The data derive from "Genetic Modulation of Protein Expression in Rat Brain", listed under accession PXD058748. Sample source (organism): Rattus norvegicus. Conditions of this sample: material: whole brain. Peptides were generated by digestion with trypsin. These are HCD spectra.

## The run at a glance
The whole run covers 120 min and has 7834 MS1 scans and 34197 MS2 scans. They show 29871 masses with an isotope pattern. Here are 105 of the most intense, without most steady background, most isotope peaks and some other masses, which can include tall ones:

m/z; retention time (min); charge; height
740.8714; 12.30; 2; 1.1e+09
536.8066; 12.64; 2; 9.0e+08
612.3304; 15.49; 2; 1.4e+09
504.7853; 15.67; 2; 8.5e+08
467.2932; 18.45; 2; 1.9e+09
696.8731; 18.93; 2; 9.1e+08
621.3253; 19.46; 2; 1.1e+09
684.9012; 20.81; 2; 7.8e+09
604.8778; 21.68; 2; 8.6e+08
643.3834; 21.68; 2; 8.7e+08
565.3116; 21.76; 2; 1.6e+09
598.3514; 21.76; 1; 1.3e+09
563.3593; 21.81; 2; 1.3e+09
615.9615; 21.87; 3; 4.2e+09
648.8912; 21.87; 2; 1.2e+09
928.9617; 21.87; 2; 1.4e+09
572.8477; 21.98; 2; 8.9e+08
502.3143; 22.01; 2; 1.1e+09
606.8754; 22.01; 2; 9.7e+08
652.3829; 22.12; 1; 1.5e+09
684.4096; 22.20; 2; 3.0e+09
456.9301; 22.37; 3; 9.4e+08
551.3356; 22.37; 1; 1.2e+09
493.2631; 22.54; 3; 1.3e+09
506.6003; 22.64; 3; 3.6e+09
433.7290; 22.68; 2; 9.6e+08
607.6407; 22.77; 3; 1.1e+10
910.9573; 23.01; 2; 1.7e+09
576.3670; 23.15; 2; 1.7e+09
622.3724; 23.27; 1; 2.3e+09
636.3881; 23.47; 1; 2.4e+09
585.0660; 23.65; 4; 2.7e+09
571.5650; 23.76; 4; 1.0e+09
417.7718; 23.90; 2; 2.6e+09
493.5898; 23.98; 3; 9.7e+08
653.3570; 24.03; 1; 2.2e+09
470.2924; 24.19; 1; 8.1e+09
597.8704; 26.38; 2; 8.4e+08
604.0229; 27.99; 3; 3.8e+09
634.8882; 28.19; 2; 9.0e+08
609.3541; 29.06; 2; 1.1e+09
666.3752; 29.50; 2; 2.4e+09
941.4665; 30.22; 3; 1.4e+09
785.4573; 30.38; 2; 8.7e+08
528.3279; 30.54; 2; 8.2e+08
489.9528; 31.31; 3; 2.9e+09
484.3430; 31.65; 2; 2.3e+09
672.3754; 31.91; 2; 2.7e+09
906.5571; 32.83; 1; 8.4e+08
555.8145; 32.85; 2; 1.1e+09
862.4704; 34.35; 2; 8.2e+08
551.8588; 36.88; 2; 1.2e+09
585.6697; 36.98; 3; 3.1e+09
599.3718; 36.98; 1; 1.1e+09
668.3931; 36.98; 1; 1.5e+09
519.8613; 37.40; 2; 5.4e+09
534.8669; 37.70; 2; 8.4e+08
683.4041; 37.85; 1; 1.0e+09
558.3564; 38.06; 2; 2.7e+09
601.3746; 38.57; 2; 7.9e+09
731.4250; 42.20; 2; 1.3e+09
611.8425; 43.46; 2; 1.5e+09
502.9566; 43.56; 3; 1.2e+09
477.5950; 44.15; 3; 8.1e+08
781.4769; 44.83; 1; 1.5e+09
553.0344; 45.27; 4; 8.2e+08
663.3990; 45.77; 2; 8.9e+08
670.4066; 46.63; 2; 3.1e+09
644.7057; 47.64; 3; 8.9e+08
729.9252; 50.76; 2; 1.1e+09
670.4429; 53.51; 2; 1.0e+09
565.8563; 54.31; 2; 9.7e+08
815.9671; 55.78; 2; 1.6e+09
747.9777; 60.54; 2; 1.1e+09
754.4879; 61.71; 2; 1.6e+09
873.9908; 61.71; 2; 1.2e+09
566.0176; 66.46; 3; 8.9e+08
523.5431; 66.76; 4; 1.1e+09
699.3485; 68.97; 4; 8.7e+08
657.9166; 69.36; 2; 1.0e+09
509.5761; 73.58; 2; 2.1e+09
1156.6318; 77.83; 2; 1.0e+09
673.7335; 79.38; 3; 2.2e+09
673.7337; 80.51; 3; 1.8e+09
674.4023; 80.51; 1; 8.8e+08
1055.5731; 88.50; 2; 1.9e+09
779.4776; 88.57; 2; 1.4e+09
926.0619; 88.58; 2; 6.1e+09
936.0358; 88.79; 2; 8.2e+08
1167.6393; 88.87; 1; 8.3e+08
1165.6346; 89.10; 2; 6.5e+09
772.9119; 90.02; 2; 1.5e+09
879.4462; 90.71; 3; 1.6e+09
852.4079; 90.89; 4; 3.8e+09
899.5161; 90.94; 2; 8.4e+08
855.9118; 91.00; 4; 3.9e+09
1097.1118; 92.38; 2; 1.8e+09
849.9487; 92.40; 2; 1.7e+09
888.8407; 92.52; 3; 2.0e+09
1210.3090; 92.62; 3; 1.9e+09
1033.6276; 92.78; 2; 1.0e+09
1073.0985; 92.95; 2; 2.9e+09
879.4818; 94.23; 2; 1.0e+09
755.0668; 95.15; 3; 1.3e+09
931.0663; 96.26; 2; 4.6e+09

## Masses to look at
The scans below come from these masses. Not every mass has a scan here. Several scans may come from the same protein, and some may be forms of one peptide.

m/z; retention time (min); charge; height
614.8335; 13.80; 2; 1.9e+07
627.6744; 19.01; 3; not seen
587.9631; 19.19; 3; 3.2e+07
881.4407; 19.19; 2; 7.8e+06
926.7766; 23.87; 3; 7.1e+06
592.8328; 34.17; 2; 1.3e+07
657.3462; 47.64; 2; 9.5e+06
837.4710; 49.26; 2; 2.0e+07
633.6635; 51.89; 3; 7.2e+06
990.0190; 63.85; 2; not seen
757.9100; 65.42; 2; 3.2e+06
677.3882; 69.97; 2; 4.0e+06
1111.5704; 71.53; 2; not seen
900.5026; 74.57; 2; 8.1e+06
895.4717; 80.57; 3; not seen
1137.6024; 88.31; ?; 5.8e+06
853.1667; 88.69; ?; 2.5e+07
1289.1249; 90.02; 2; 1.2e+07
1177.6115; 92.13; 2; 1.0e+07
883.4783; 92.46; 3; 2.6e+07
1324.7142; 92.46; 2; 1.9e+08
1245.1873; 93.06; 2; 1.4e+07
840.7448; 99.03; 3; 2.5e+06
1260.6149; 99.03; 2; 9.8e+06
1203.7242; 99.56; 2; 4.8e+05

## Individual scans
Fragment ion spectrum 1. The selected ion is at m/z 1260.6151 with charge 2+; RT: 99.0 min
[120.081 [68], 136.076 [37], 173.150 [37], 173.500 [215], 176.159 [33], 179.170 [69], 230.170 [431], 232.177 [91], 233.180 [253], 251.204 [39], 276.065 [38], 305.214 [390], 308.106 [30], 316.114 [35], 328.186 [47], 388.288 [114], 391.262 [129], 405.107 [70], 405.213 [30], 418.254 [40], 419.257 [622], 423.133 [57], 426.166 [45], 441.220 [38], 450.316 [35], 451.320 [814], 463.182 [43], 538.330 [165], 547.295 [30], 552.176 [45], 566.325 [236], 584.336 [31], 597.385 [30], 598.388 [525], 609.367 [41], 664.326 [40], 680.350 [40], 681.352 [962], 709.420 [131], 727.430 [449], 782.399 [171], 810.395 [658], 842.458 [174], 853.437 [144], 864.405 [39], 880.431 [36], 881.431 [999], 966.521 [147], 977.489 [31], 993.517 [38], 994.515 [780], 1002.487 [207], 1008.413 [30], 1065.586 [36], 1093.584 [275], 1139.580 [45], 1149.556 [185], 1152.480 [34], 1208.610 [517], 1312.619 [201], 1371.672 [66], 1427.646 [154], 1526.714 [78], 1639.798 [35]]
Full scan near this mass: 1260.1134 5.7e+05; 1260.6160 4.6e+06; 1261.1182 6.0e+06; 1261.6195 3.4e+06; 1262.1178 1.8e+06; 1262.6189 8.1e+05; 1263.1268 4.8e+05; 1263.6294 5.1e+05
Peptide: (tmtpro)-NFDEALVDYFC(cam)DEFK(tmtpro)
Confidence: secure, 99%
Lower-ranked matches: n/a
Peak assignments:
b5 881.43
b3 681.35
y1 451.32
b6 994.52
b4 810.40
b1 419.26
y2 598.39
b8 1208.61
y3 727.43
whole tag 305.21
b7 1093.58
b2 566.33
y5 1002.49
y7 1312.62
y6 1149.56
y4 842.46
a4 782.40
a2 538.33
y8 1427.65
a6 966.52
a5 853.44
y3-H2O 709.42
a1 391.26
y9 1526.71
int. C(cam)DE 405.11
imm. F 120.08
b9 1371.67
int. FC(cam)D 423.13
int. LVD 328.19
int. DYF 426.17
int. FC(cam)DE 552.18
int. FDEA 463.18
b3-NH3 664.33
b5-NH3 864.41
int. C(cam)D 276.07
imm. Y 136.08
a7 1065.59
int. DEA 316.11
y10 1639.80
b6-NH3 977.49
int. FC(cam) 308.11

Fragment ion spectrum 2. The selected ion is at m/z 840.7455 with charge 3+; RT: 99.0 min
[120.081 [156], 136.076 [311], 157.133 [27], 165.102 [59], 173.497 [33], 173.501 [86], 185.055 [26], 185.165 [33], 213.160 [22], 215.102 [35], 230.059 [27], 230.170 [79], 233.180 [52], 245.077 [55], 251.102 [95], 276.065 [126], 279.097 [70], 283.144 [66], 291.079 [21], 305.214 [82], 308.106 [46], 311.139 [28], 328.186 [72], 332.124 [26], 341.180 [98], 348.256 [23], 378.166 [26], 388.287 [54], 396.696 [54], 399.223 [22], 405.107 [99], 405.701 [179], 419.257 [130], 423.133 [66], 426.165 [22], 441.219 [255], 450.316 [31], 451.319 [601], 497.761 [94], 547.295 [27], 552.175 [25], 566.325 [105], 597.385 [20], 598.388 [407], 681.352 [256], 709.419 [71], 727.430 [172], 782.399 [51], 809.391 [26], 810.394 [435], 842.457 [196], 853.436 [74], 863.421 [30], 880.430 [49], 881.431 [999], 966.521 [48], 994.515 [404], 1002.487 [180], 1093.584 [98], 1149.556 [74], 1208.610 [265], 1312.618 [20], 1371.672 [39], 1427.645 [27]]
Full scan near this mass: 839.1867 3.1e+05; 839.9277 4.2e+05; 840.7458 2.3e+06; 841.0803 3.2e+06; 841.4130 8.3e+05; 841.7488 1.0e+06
Same neutral mass as scan 1, in a different charge state and at about the same time. Recurring here: scan 1's y1, y2, y3, y4, y5, y6, y7 and y8.
Peptide: (tmtpro)-NFDEALVDYFC(cam)DEFK(tmtpro)
Confidence: secure, 99%
Lower-ranked matches: n/a
Peak assignments:
b5 881.43
y1 451.32
b4 810.39
y2 598.39
b6 994.52
imm. Y 136.08
b8 1208.61
b3 681.35
y4 842.46
y5 1002.49
y3 727.43
imm. F 120.08
b1 419.26
int. C(cam)D 276.07
b2 566.33
int. C(cam)DE 405.11
b7 1093.58
int. DY-CO 251.10
whole tag 305.21
a5 853.44
y6 1149.56
int. LVD 328.19
y3-H2O 709.42
int. DY 279.10
int. FC(cam)D 423.13
int. YF-CO 283.14
int. DE 245.08
a4 782.40
a6 966.52
int. FC(cam) 308.11
b9 1371.67
int. VD 215.10
int. LV-CO 185.17
b5-H2O 863.42
int. YF 311.14
y8 1427.65
int. VDY 378.17
int. FC(cam)DE 552.18
int. DYF 426.17
int. LV 213.16
int. ALVD 399.22
y7 1312.62

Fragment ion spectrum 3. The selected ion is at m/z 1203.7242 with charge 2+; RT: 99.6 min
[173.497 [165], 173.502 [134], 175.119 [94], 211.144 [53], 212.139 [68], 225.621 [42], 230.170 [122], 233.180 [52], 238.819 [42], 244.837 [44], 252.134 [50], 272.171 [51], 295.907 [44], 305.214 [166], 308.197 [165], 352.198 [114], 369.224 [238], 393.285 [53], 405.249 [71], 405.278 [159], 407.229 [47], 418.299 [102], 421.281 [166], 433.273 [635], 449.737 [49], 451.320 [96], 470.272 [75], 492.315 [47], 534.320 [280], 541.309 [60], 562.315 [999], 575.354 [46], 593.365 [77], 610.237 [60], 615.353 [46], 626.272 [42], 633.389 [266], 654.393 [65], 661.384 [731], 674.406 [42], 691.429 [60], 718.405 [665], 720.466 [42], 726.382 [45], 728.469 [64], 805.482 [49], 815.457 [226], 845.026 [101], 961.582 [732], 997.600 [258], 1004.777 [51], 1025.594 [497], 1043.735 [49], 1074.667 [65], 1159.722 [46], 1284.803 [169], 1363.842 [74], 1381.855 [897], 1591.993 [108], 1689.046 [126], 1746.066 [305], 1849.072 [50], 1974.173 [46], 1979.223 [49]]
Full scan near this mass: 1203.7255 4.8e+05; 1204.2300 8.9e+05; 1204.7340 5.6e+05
Peptide: (tmtpro)-QEVGPPLPPLLPPLIATPPR
Confidence: secure, 99%
Lower-ranked matches: n/a
Peak assignments:
b2 562.32
y13 1381.86
y9 961.58
b3 661.38
b4 718.41
b1 433.27
b7 1025.59
y17 1746.07
a2 534.32
a3 633.39
a7 997.60
y3 369.22
b5 815.46
y12 1284.80
int. LPPL 421.28
whole tag 305.21
int. PPL 308.20
a1 405.28
y16 1689.05
y3-NH3 352.20
y15 1591.99
y16 2+ 845.03
y1 175.12
int. PPLIAT 593.37
y4 470.27
y13-H2O 1363.84
int. PPLP 405.25
y10 1074.67
y6 654.39
y5 541.31
y13 2+ 691.43
int. PL 211.14
y2 272.17
int. GPP 252.13
int. PPLIA 492.32
y19 1974.17

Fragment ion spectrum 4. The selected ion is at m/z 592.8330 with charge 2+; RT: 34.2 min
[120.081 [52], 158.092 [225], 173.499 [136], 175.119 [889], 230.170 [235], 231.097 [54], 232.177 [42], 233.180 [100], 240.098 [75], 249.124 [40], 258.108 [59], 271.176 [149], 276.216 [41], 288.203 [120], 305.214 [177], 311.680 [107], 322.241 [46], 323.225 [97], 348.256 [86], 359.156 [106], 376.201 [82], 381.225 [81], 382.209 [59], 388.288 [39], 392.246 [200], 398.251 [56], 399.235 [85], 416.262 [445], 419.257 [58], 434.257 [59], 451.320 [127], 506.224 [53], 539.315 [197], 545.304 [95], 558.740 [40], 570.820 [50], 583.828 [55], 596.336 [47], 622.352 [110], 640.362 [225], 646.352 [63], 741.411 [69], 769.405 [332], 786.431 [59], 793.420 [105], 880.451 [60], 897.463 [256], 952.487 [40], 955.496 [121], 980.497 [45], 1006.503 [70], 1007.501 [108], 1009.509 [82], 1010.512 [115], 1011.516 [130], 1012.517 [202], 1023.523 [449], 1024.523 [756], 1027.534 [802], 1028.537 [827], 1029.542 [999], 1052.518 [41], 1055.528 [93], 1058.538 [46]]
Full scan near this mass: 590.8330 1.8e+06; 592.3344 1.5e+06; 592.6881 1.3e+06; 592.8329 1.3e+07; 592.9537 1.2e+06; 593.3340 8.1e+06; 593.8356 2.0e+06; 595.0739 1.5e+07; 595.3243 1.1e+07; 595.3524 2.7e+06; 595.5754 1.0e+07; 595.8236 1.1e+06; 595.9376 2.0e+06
Peptide: (tmtpro)-SFTEQLR
Confidence: secure, 99%
Lower-ranked matches: n/a
Peak assignments:
y1 175.12
y3 416.26
b4 769.41
b5 897.46
b3 640.36
y1-NH3 158.09
b1 392.25
b2 539.32
whole tag 305.21
y2-NH3 271.18
y2 288.20
b3-H2O 622.35
int. TEQ 359.16
y6 793.42
y4 545.30
y3-NH3 399.24
a4 741.41
y5 646.35
y3-H2O 398.25
parent-H2O 2+ 583.83
int. FTEQ 506.22
imm. F 120.08

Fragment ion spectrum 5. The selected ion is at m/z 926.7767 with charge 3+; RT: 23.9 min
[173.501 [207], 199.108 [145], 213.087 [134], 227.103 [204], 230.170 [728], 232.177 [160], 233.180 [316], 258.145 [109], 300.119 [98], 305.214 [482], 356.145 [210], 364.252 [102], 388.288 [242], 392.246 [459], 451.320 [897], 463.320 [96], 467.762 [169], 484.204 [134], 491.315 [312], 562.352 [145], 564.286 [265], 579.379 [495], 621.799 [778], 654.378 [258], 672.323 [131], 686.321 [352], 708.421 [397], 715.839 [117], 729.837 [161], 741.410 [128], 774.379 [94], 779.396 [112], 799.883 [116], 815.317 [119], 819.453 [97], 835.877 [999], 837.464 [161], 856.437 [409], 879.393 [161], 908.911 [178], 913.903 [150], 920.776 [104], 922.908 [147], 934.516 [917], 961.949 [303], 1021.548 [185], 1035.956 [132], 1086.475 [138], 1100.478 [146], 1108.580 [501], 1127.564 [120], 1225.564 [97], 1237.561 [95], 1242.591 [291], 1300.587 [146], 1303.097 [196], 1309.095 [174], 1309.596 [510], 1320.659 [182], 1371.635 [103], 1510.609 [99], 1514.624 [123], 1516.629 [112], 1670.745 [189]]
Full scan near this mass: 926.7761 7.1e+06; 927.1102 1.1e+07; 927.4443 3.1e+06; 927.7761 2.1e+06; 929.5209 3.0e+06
Peptide: (tmtpro)-SVYSDRDDESPDSSPEEQK(tmtpro)
Confidence: secure, 99%
Lower-ranked matches: n/a
Peak assignments:
b12 2+ 835.88
y5 934.52
y1 451.32
b8 2+ 621.80
y7 1108.58
y2 579.38
whole tag 305.21
b1 392.25
b5 856.44
y3 708.42
b9 2+ 686.32
b2 491.32
y14 2+ 961.95
b8 1242.59
b7 2+ 564.29
b3 654.38
int. PEE 356.15
int. PE 227.10
b12 1670.75
y6 1021.55
y9 1320.66
y5 2+ 467.76
b10 2+ 729.84
b13 2+ 879.39
y4 837.46
b14-H2O 2+ 913.90
b14 2+ 922.91
b17 2+ 1100.48
int. PE-CO 199.11
y2-NH3 562.35
int. PD 213.09
int. PEEQ 484.20
b16 2+ 1035.96
b4 741.41
b7 1127.56
parent-H2O 3+ 920.78
b9 1371.64
a1 364.25
int. SPD 300.12
b8-NH3 1225.56
y4-H2O 819.45
a2 463.32

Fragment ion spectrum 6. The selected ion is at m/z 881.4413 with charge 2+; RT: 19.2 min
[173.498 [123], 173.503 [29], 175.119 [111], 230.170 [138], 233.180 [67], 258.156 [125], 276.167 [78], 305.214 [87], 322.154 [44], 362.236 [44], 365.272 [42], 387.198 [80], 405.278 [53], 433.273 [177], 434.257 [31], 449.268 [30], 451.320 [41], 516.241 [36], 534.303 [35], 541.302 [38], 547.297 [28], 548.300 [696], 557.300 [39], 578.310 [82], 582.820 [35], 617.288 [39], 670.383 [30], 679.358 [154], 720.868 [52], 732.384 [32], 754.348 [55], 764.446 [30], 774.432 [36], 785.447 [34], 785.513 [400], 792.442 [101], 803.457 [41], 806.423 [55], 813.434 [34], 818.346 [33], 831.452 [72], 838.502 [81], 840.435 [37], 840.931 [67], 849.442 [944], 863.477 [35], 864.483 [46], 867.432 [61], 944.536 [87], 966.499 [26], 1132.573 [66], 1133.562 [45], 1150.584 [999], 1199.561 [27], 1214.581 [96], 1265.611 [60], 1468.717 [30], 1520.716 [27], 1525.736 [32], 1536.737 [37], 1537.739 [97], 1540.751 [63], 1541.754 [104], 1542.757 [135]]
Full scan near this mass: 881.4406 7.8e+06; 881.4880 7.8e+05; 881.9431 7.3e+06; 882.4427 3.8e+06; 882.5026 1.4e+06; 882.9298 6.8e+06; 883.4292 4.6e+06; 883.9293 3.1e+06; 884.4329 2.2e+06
Peptide: (tmtpro)-QDPSVLHTEEM(ox)R
Confidence: secure, 99%
Lower-ranked matches: n/a
Peak assignments:
y10-CH4SO 1150.58
parent-CH4SO 2+ 849.44
b2 548.30
b1 433.27
y2-CH4SO 258.16
y1 175.12
y10 1214.58
whole tag 305.21
b6 944.54
y3-CH4SO 387.20
b5 831.45
y7-CH4SO 867.43
y11-CH4SO 1265.61
y6-CH4SO 754.35
a1 405.28
b10 2+ 720.87
y2 322.15
a5 803.46
y5-CH4SO 617.29
b7 2+ 541.30
y4-CH4SO 516.24
b8-H2O 2+ 582.82
int. PSVLH 534.30
y6 818.35
b4 732.38
y8-CH4SO 966.50

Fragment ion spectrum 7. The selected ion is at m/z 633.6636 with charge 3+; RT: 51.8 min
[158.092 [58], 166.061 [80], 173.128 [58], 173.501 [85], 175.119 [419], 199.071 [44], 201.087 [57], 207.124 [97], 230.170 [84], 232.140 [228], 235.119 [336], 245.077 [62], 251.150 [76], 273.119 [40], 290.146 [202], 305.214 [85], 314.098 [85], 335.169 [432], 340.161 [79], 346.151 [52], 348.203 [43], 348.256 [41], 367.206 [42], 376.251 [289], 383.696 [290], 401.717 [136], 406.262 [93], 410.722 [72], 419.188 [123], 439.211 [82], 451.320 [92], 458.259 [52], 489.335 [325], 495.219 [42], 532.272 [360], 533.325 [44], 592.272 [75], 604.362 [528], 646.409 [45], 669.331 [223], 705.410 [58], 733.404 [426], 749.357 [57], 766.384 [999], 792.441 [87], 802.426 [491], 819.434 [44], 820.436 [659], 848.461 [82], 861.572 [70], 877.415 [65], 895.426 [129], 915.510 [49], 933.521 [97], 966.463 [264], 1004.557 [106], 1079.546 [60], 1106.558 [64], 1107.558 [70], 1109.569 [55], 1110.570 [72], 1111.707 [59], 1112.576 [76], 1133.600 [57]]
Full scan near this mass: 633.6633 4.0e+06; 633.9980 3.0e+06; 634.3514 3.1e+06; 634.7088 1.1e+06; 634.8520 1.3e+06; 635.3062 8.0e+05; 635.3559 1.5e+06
Peptide: (tmtpro)-ALDESLAEPHLEDR
Confidence: secure, 99%
Lower-ranked matches: n/a
Peak assignments:
y6 766.38
b5 820.44
b3 604.36
b5-H2O 802.43
y5 2+ 335.17
b4 733.40
y1 175.12
y4 532.27
int. PH 235.12
b2 489.34
y6 2+ 383.70
b1 376.25
y8 966.46
y5 669.33
y2 290.15
y7 895.43
y3 419.19
b7 1004.56
b6 933.52
int. PH-CO 207.12
a5 792.44
whole tag 305.21
y7-H2O 2+ 439.21
int. HL 251.15
int. PHLED 592.27
y7-H2O 877.42
int. DE 245.08
y9 1079.55
a4 705.41
y1-NH3 158.09
b8 1133.60
int. AE 201.09
y6-NH3 749.36
b6-H2O 915.51
int. PHL 348.20
int. HLED 495.22
a1 348.26
y2-NH3 273.12

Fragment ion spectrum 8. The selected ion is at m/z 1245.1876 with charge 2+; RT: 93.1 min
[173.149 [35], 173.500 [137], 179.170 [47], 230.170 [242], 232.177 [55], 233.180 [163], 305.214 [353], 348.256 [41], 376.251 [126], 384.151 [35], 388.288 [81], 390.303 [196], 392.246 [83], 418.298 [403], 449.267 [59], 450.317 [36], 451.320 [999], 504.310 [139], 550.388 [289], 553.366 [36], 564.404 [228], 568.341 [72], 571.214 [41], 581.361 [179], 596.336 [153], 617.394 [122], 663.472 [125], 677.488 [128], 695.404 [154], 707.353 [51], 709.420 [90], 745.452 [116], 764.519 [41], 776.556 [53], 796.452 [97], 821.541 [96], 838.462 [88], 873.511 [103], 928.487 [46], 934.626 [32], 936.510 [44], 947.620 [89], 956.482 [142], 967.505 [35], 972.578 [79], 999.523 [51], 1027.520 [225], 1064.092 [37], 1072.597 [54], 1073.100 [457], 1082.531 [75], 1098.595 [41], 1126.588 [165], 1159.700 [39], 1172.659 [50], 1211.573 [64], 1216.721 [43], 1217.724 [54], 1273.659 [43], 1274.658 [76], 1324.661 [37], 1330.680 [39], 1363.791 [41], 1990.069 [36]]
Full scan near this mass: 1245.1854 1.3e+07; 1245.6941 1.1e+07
Peptide: (tmtpro)-LYNTC(cam)AVFGPDGNLLVK(tmtpro)
Confidence: secure, 99%
Lower-ranked matches: n/a
Peak assignments:
y1 451.32
b1 418.30
whole tag 305.21
y2 550.39
b6 1027.52
a1 390.30
b2 581.36
b7 1126.59
b3 695.40
b5 956.48
y3 663.47
b4 796.45
y6 947.62
y13-H2O 2+ 838.46
y9 isotope 1217.72
y4 776.56
a6 999.52
a5 928.49
b8 1273.66
y9 1216.72
y10 1363.79
a7 1098.60
b9 1330.68
y8 1159.70
a2 553.37
int. PDGN 384.15

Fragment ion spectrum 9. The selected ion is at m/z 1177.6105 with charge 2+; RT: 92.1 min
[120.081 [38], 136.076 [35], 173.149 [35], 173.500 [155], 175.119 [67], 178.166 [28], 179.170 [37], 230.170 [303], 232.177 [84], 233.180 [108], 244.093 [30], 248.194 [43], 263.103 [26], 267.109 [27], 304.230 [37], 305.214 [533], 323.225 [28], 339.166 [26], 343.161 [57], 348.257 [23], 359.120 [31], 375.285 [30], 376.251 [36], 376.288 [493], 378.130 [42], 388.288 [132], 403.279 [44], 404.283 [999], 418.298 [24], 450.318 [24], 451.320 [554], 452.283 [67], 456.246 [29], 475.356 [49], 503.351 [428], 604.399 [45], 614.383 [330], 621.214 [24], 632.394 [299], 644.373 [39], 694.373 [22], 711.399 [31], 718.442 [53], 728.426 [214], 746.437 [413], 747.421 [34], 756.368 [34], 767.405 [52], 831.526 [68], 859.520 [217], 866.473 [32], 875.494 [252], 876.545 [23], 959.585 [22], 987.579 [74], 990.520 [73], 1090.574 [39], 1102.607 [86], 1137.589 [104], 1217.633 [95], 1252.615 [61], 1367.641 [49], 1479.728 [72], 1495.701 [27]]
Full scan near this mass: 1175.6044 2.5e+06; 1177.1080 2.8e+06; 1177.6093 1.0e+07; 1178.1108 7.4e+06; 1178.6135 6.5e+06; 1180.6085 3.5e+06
Peptide: (tmtpro)-VVENLQDDFDFNYK(tmtpro)
Confidence: secure, 99%
Lower-ranked matches: n/a
Peak assignments:
b1 404.28
y1 451.32
whole tag 305.21
a1 376.29
b2 503.35
b4 746.44
y2 614.38
b3 632.39
y4 875.49
b5 859.52
y3 728.43
y6 1137.59
b8 1217.63
b7 1102.61
b6 987.58
y5 990.52
b10 1479.73
a5 831.53
y7 1252.62
int. VEN 343.16
a4 718.44
a2 475.36
y8 1367.64
a3 604.40
int. DDF 378.13
imm. F 120.08
imm. Y 136.08
int. QDD 359.12
y3-NH3 711.40
int. EN 244.09
int. VENL 456.25
y9 1495.70
int. DF 263.10
a6 959.59

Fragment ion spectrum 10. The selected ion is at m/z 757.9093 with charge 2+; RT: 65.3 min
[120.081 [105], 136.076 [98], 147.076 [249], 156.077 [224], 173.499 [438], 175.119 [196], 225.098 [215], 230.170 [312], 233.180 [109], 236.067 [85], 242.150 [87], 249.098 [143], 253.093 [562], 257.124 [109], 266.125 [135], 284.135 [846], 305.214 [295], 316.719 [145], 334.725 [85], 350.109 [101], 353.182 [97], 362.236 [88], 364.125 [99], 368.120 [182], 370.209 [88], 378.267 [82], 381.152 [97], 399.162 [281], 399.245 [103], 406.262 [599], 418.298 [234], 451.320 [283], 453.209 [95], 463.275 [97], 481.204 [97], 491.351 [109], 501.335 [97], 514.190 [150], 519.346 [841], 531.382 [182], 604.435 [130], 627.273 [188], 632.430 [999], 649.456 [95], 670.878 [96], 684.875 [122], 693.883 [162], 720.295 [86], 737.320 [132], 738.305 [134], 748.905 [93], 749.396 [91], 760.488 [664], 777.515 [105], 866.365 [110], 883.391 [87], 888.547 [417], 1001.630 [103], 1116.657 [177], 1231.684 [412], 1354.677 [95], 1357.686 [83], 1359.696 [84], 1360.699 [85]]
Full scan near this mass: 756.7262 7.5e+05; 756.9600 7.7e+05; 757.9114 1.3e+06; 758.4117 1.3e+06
Peptide: (tmtpro)-TLLQQLDDHQ
Confidence: secure, 99%
Lower-ranked matches: n/a
Peak assignments:
b3 632.43
y2 284.14
b2 519.35
b4 760.49
b1 406.26
int. DH 253.09
b5 888.55
b8 1231.68
whole tag 305.21
y3 399.16
y1 147.08
int. DH-CO 225.10
y5 627.27
int. DDH 368.12
b7 1116.66
y4 514.19
y2-H2O 266.13
y6-NH3 738.31
y6-H2O 737.32
a3 604.44
b9 2+ 684.88
y7-NH3 866.37
a2 491.35
int. QQ 257.12
b6 1001.63
y3-H2O 381.15
int. LDDH 481.20
b2-H2O 501.34
parent-H2O 2+ 748.91
parent-NH3 2+ 749.40
int. LQQ 370.21
y7 883.39
int. LQ 242.15
a1 378.27

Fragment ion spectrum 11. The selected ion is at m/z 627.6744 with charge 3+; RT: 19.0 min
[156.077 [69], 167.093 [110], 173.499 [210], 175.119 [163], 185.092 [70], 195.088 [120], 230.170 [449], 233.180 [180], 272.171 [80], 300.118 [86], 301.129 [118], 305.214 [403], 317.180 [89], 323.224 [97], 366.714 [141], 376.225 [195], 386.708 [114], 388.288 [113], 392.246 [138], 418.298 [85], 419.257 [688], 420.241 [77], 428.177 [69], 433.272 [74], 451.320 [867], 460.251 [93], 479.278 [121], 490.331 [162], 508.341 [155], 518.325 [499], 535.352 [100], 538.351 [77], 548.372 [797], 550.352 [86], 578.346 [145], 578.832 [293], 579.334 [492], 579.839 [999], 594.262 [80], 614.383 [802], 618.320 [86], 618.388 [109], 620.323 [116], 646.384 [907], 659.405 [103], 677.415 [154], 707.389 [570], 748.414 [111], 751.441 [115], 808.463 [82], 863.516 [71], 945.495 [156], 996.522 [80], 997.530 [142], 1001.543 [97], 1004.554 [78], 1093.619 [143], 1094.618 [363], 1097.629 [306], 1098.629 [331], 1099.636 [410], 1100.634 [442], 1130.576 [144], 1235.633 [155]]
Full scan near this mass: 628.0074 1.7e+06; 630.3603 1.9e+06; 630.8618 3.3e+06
Peptide: (tmtpro)-NVQPSDQGHYK(tmtpro)
Confidence: secure, 99%
Lower-ranked matches: n/a
Peak assignments:
b3 646.38
y1 451.32
y2 614.38
b1 419.26
b2 518.33
whole tag 305.21
y3 2+ 376.23
a2 490.33
b6 945.50
y8 1235.63
b8 1130.58
y3 751.44
a3 618.39
y5-NH3 2+ 460.25
y8 2+ 618.32
int. PSD 300.12
y4 808.46
int. QPSD 428.18

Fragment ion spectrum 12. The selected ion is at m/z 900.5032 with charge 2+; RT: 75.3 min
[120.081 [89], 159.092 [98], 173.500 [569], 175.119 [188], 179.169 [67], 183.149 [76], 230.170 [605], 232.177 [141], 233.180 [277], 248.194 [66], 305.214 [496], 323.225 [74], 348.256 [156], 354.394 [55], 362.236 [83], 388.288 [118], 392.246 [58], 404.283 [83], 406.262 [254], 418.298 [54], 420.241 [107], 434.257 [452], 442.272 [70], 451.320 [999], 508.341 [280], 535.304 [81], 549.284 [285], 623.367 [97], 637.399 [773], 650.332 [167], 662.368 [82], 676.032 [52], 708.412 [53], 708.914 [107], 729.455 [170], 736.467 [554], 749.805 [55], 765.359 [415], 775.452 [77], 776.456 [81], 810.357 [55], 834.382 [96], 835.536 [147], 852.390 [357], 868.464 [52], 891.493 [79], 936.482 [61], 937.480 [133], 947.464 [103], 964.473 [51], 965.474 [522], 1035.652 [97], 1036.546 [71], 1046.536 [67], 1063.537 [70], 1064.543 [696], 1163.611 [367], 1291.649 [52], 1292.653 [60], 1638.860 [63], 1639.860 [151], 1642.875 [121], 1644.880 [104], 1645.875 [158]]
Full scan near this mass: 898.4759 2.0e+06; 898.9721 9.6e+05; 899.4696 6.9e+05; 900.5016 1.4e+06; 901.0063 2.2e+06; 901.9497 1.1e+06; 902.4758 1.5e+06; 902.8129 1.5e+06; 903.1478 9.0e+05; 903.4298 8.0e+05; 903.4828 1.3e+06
Peptide: (tmtpro)-TEDDSLVVWK(tmtpro)
Confidence: secure, 99%
Lower-ranked matches: n/a
Peak assignments:
y1 451.32
y2 637.40
b7 1064.54
y3 736.47
b6 965.47
whole tag 305.21
b4 765.36
b8 1163.61
b5 852.39
b1 406.26
b3 650.33
y4 835.54
a6 937.48
b6-H2O 947.46
imm. W 159.09
y6 1035.65
b5-H2O 834.38
b2 535.30
parent-H2O 2+ 891.49
a7 1036.55
b7-H2O 1046.54
Looks chimeric with: (tmtpro)-EDLLC(cam)GAIDGK(tmtpro) (2+), giving y2 508.34, b2 549.28, y3 623.37, b3 662.37, b4 775.45, b7 1063.54, b9 1291.65

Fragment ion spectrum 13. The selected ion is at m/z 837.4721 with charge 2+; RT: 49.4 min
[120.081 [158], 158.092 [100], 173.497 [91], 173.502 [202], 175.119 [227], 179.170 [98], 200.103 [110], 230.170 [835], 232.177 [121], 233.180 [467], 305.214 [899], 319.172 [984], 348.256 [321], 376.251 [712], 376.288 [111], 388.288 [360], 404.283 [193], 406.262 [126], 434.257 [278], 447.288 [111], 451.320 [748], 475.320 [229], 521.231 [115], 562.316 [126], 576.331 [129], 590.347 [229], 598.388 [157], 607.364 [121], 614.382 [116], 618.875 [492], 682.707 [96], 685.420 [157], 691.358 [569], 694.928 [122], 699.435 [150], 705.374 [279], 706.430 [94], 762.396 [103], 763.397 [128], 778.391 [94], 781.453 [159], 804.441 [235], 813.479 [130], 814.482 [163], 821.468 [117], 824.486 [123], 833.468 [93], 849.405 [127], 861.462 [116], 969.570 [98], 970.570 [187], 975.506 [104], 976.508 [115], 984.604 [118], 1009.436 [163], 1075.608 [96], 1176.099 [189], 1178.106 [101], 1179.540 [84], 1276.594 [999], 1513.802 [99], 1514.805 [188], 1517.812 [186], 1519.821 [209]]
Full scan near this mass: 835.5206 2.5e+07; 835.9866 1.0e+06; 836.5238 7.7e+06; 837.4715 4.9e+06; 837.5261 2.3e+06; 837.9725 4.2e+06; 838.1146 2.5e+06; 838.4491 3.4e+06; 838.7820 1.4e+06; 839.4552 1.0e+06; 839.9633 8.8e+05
Peptide: (tmtpro)-AVDDGVNTFK(tmtpro)
Confidence: secure, 99%
Lower-ranked matches: n/a
Peak assignments:
whole tag 305.21
y1 451.32
b1 376.25
a1 348.26
b4 705.37
b2 475.32
b3 590.35
imm. F 120.08
y2 598.39
y3 699.44
y4 813.48
b6 861.46
b7 isotope 976.51
b7 975.51
b5 762.40
y6 969.57
a6 833.47
Looks chimeric with: (tmtpro)-EQELK(tmtpro)PGLC(cam)SGALSDSGR (3+), giving y1 175.12, y3 319.17, y5 521.23, b2 562.32, b3 691.36, b4 804.44, y9 849.41, y10 1009.44, y12 1179.54, y13 1276.59

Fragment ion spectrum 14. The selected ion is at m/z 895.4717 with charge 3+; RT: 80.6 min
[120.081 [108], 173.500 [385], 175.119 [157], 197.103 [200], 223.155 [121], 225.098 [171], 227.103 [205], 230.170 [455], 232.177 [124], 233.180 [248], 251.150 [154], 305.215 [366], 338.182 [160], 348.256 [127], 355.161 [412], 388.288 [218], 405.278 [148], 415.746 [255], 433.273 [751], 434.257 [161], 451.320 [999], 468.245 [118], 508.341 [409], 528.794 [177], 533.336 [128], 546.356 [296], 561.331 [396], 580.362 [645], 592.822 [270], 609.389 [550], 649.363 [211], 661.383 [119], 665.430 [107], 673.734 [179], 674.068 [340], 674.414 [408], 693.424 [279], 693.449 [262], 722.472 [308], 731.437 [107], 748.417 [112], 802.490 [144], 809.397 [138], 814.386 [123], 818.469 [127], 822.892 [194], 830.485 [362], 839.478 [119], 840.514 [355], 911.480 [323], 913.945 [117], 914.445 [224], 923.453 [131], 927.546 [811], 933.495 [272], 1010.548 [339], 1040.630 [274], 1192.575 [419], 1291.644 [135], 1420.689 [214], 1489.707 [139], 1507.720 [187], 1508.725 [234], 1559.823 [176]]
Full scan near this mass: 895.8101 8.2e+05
Peptide: (tmtpro)-QQLGSDSGDVESHLSFLEK(tmtpro)
Confidence: secure, 99%
Lower-ranked matches: n/a
Peak assignments:
y1 451.32
y5 927.55
b1 433.27
y2 580.36
b9 1192.58
b3 674.41
b2 561.33
whole tag 305.22
y4 840.51
y6 1040.63
b6 933.50
y3 693.45
b12 isotope 1508.73
b15-NH3 2+ 914.45
b11 1420.69
int. SH-CO 197.10
b13 2+ 822.89
b12 1507.72
int. SH 225.10
int. SHL 338.18
int. HL 251.15
a1 405.28
b12-H2O 1489.71
b10 1291.64
a2 533.34
b5 818.47
b13-NH3 2+ 814.39
int. HL-CO 223.16
b15-H2O 2+ 913.95
imm. F 120.08
b4 731.44

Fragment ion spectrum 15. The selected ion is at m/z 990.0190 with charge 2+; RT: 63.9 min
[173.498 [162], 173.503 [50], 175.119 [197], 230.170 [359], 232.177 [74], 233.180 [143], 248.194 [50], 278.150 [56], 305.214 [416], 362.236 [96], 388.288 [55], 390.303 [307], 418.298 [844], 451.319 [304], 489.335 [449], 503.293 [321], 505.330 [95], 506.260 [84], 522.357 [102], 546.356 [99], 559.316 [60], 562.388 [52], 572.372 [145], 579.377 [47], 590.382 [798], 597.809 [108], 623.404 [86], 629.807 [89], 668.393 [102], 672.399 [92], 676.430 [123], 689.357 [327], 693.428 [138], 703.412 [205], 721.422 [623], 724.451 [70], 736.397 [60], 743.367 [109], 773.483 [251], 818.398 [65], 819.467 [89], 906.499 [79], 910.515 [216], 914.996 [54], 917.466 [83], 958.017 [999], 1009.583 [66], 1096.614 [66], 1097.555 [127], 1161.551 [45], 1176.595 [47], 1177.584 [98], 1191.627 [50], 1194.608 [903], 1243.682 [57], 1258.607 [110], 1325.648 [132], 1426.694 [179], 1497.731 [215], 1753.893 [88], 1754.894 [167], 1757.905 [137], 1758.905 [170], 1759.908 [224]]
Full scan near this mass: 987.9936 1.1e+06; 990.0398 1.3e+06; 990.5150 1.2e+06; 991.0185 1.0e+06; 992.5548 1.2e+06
Peptide: (tmtpro)-LATMPPM(ox)VEGEGLASR
Confidence: secure, 99%
Lower-ranked matches: n/a
Peak assignments:
parent-CH4SO 2+ 958.02
y12-CH4SO 1194.61
b1 418.30
b3 590.38
b4 721.42
b2 489.34
whole tag 305.21
y7 689.36
y5 503.29
a1 390.30
y15-CH4SO 1497.73
b4-H2O 703.41
y1 175.12
y14-CH4SO 1426.69
b3-H2O 572.37
a4 693.43
y13-CH4SO 1325.65
y11-CH4SO 1097.56
y12 1258.61
y12-CH4SO 2+ 597.81
y12 2+ 629.81
y9 917.47
y8 818.40
a3 562.39
y11 1161.55

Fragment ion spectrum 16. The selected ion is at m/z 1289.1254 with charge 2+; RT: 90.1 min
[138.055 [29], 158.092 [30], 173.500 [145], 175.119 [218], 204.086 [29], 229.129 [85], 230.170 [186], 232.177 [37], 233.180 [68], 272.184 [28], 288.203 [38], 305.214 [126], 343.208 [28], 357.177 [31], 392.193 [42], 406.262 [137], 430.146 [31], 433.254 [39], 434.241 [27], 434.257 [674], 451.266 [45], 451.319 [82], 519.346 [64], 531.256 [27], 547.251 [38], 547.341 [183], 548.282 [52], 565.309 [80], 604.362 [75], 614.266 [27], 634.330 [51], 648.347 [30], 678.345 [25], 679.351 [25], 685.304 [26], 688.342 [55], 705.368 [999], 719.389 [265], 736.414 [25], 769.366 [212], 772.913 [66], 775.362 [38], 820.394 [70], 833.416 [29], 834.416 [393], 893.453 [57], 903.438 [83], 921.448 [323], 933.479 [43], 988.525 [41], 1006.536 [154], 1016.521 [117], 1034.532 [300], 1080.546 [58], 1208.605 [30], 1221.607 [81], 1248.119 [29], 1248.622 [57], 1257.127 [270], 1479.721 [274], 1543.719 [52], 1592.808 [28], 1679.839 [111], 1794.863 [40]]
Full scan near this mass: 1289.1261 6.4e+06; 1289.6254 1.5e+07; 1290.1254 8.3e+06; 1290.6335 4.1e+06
Peptide: (tmtpro)-ELGDDSLPSSQFLDGM(ox)NYLR
Confidence: secure, 99%
Lower-ranked matches: n/a
Peak assignments:
y6-CH4SO 705.37
b1 434.26
b5 834.42
b6 921.45
b7 1034.53
y13-CH4SO 1479.72
parent-CH4SO 2+ 1257.13
b4 719.39
y1 175.12
y6 769.37
b2 547.34
a7 1006.54
a1 406.26
whole tag 305.21
b7-H2O 1016.52
y15-CH4SO 1679.84
b6-H2O 903.44
y4 565.31
b3 604.36
y14-NH3 2+ 820.39
a2 519.35
y9-CH4SO 1080.55
a6 893.45
y13 1543.72
y4-NH3 548.28
y3 451.27
y8-CH4SO 933.48
y16-CH4SO 1794.86
y3-H2O 433.25
int. PSSQF 547.25
y2 288.20
y5-CH4SO 648.35
y1-NH3 158.09
y10-CH4SO 1208.61
y14-CH4SO 1592.81
y3-NH3 434.24

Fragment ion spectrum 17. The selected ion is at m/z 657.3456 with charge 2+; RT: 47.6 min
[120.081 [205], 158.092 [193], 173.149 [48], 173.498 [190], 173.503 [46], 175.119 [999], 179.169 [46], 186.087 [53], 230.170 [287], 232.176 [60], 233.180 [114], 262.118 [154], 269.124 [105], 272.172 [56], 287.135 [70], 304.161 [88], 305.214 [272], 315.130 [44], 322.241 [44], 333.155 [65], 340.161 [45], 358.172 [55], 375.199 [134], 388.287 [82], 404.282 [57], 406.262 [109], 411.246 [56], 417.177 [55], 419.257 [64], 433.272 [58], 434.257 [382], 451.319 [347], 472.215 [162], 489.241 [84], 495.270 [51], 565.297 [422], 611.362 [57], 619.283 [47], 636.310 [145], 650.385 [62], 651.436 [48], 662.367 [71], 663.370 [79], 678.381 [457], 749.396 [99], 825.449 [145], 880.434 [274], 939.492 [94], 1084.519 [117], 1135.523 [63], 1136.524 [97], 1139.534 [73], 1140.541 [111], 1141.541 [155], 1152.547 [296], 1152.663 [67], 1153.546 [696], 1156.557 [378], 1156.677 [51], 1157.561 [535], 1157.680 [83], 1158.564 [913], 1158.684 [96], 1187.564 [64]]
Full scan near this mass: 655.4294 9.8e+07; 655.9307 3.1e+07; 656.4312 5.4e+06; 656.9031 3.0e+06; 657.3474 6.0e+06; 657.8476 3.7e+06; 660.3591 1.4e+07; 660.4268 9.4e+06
Peptide: (tmtpro)-EMIFNAER
Confidence: secure, 99%
Lower-ranked matches: n/a
Peak assignments:
y1 175.12
b3 678.38
b2 565.30
b1 434.26
y7 880.43
whole tag 305.21
imm. F 120.08
y1-NH3 158.09
y4-NH3 472.22
b4 825.45
y5 636.31
y3 375.20
a1 406.26
y6 749.40
b5 939.49
y2 304.16
y4 489.24
y2-NH3 287.14
int. FNA 333.16
a3 650.39
y3-NH3 358.17
y5-NH3 619.28
int. NAE 315.13

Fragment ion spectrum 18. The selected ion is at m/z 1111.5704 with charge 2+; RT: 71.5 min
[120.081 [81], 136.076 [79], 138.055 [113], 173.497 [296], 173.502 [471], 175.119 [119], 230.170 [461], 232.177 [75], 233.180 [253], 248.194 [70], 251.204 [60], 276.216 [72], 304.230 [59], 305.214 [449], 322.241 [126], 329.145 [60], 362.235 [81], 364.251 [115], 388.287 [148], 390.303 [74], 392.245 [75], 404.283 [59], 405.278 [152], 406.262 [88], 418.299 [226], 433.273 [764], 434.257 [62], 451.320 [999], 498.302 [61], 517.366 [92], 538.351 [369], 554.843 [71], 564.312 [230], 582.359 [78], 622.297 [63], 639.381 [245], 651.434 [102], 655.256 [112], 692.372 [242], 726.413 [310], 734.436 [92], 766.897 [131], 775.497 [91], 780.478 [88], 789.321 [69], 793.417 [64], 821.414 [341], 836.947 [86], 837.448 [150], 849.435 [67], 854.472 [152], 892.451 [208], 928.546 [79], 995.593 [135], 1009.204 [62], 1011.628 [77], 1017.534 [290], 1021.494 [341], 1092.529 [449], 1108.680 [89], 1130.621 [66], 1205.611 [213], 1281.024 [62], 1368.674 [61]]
Peptide: (tmtpro)-QMQEAEAIYQSGMK(tmtpro)
Confidence: secure, 99%
Lower-ranked matches: n/a
Peak assignments:
y1 451.32
b1 433.27
whole tag 305.21
b7 1092.53
b4 821.41
b6 1021.49
y4 726.41
y6 1017.53
y3 639.38
b3 692.37
b2 564.31
b8 1205.61
b5 892.45
a1 405.28
y5 854.47
y5-NH3 837.45
imm. Y 136.08
y2 582.36
y7 1130.62
a4 793.42
b9 1368.67
int. QEA 329.15

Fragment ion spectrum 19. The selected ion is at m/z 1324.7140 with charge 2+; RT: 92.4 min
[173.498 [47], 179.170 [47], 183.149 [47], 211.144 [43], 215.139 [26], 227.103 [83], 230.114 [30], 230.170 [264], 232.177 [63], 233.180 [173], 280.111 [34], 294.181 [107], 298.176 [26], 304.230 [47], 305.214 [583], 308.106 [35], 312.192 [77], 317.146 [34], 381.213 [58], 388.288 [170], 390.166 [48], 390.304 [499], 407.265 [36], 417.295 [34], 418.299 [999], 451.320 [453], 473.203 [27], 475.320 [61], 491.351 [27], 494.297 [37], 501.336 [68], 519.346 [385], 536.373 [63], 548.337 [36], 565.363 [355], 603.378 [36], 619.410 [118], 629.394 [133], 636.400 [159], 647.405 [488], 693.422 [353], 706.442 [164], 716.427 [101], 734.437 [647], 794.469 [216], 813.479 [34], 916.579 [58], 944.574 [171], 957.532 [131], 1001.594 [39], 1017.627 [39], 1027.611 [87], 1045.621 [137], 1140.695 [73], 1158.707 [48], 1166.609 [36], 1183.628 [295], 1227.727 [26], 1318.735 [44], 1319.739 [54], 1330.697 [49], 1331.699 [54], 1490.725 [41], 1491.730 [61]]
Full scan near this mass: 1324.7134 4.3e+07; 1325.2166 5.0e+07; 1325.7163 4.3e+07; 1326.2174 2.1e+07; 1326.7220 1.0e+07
Peptide: (tmtpro)-ITQSPLTIC(cam)FPEYTGANK(tmtpro)
Confidence: secure, 99%
Lower-ranked matches: n/a
Peak assignments:
b1 418.30
b4 734.44
whole tag 305.21
a1 390.30
b3 647.41
y1 451.32
b2 519.35
y2 565.36
y4 693.42
y8 1183.63
y5 794.47
b6 944.57
a4 706.44
y3 636.40
b7 1045.62
b3-H2O 629.39
y6 957.53
a3 619.41
int. PLT-H2O 294.18
b4-H2O 716.43
b7-H2O 1027.61
int. PE 227.10
int. PLT 312.19
b8-H2O 1140.70
b2-H2O 501.34
y10 isotope 1491.73
a6 916.58
y9 isotope 1331.70
b9 isotope 1319.74
y9 1330.70
int. PEY 390.17
b8 1158.71
int. PL-CO 183.15
b9 1318.74
int. PL 211.14
y10 1490.73
a7 1017.63
y2-NH3 548.34
y8-NH3 1166.61
int. C(cam)F 308.11
int. C(cam)F-CO 280.11
int. TQS 317.15
b5-H2O 813.48
int. TQ 230.11
a2 491.35
int. SPL 298.18
int. LT 215.14

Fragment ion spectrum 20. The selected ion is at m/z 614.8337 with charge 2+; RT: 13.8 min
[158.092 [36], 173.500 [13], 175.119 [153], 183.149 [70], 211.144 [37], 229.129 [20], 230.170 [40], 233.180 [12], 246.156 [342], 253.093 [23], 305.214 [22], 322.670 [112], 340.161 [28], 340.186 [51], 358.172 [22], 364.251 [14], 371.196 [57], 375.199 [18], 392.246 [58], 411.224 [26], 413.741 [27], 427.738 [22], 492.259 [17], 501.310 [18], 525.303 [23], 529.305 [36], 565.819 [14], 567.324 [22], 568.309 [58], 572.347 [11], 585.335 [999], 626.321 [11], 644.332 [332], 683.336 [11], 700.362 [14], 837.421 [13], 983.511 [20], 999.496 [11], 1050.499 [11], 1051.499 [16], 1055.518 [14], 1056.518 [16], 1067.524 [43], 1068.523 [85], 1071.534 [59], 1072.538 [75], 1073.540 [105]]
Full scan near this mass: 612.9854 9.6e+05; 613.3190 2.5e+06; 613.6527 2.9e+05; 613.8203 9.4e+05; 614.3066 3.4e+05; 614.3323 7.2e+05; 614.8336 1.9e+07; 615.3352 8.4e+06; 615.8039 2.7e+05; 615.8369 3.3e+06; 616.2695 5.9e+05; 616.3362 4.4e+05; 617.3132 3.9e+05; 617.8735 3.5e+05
Peptide: (tmtpro)-SHDPIEAR
Confidence: secure, 99%
Lower-ranked matches: n/a
Peak assignments:
y5 585.34
y2 246.16
b3 644.33
y1 175.12
int. PI-CO 183.15
y5-NH3 568.31
b1 392.25
b4 2+ 371.20
int. PIE 340.19
int. PI 211.14
b2 529.31
y1-NH3 158.09
int. PIEA 411.22
int. HD 253.09
whole tag 305.21
y3-NH3 358.17
y5-H2O 567.32
b5 2+ 427.74
b6 983.51
y2-NH3 229.13
y3 375.20
a2 501.31
b6 2+ 492.26
y6 700.36
a1 364.25
y7 837.42
y6-NH3 683.34
b3-H2O 626.32

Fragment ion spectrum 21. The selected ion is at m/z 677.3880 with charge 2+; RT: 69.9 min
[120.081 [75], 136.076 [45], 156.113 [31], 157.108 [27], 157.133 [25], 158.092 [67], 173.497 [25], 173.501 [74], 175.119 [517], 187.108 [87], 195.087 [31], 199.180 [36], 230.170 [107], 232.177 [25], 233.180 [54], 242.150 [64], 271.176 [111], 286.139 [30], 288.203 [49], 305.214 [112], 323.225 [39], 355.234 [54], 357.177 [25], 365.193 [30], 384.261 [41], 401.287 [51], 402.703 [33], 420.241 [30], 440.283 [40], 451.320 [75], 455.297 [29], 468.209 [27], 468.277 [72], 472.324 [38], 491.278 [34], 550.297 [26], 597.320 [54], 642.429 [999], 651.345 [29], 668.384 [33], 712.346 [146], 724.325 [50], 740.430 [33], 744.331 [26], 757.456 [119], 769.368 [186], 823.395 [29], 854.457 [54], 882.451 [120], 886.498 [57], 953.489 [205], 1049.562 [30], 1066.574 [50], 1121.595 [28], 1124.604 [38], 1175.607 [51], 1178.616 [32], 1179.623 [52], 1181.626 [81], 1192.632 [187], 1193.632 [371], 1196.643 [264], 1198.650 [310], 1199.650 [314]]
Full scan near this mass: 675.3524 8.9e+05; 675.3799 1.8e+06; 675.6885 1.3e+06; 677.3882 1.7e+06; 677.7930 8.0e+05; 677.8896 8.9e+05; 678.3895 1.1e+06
Peptide: (tmtpro)-YEDGIALLR
Confidence: secure, 99%
Lower-ranked matches: n/a
Peak assignments:
y6 642.43
y1 175.12
b6 953.49
b4 769.37
b3 712.35
b5 882.45
y7 757.46
whole tag 305.21
y2-NH3 271.18
b1 468.28
y1-NH3 158.09
int. GIA 242.15
y8 886.50
b2 597.32
a5 854.46
int. GIAL 355.23
y3 401.29
b7 1066.57
y2 288.20
imm. Y 136.08
y3-NH3 384.26
a1 440.28
y4 472.32
parent-H2O 2+ 668.38
y7-NH3 740.43
int. DGI 286.14
y4-NH3 455.30
y1-H2O 157.11
int. DGIA 357.18

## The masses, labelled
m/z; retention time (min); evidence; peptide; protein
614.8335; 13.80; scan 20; (tmtpro)-SHDPIEAR; Ank2
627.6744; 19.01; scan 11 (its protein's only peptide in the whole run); (tmtpro)-NVQPSDQGHYK(tmtpro); Ptgfrn (rests on one peptide)
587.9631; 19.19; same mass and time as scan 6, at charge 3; (tmtpro)-QDPSVLHTEEM(ox)R; St13
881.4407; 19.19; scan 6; (tmtpro)-QDPSVLHTEEM(ox)R; St13
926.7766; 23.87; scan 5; (tmtpro)-SVYSDRDDESPDSSPEEQK(tmtpro); Ank2
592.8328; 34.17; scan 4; (tmtpro)-SFTEQLR; Ago2
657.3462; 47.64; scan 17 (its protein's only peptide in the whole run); (tmtpro)-EMIFNAER; Aplp2 (rests on one peptide)
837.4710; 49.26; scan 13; (tmtpro)-AVDDGVNTFK(tmtpro); Cct8
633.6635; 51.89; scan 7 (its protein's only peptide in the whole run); (tmtpro)-ALDESLAEPHLEDR; Pml (rests on one peptide)
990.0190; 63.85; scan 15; (tmtpro)-LATMPPM(ox)VEGEGLASR; Ank2
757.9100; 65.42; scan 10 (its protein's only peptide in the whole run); (tmtpro)-TLLQQLDDHQ; Prpf40b (rests on one peptide)
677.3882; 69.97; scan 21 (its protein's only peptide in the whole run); (tmtpro)-YEDGIALLR; Anapc7 (rests on one peptide)
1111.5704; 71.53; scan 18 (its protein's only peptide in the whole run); (tmtpro)-QMQEAEAIYQSGMK(tmtpro); Sel1l (rests on one peptide)
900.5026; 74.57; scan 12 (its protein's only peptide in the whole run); (tmtpro)-TEDDSLVVWK(tmtpro); Nek9 (rests on one peptide)
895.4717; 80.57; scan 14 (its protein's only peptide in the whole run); (tmtpro)-QQLGSDSGDVESHLSFLEK(tmtpro); Apoa4 (rests on one peptide)
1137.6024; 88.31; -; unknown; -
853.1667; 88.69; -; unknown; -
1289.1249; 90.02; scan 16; (tmtpro)-ELGDDSLPSSQFLDGM(ox)NYLR; Ank2
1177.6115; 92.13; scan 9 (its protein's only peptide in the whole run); (tmtpro)-VVENLQDDFDFNYK(tmtpro); Stat3 (rests on one peptide)
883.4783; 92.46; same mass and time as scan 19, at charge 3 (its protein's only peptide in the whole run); (tmtpro)-ITQSPLTIC(cam)FPEYTGANK(tmtpro); Gnai2 (rests on one peptide)
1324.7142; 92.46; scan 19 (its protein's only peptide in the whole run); (tmtpro)-ITQSPLTIC(cam)FPEYTGANK(tmtpro); Gnai2 (rests on one peptide)
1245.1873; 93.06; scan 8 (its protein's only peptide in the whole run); (tmtpro)-LYNTC(cam)AVFGPDGNLLVK(tmtpro); Nit2 (rests on one peptide)
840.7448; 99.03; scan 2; (tmtpro)-NFDEALVDYFC(cam)DEFK(tmtpro); Hspa4l
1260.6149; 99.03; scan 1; (tmtpro)-NFDEALVDYFC(cam)DEFK(tmtpro); Hspa4l
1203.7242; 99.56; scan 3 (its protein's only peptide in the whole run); (tmtpro)-QEVGPPLPPLLPPLIATPPR; Ice1 (rests on one peptide)

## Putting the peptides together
- Scans 5, 15, 16 and 20: 4 peptides of Ankyrin 2 (Ank2, A0A0G2KAS9). These scans cover residues 884-903, 1029-1044, 1351-1358 and 3271-3289 of its 4013 residues.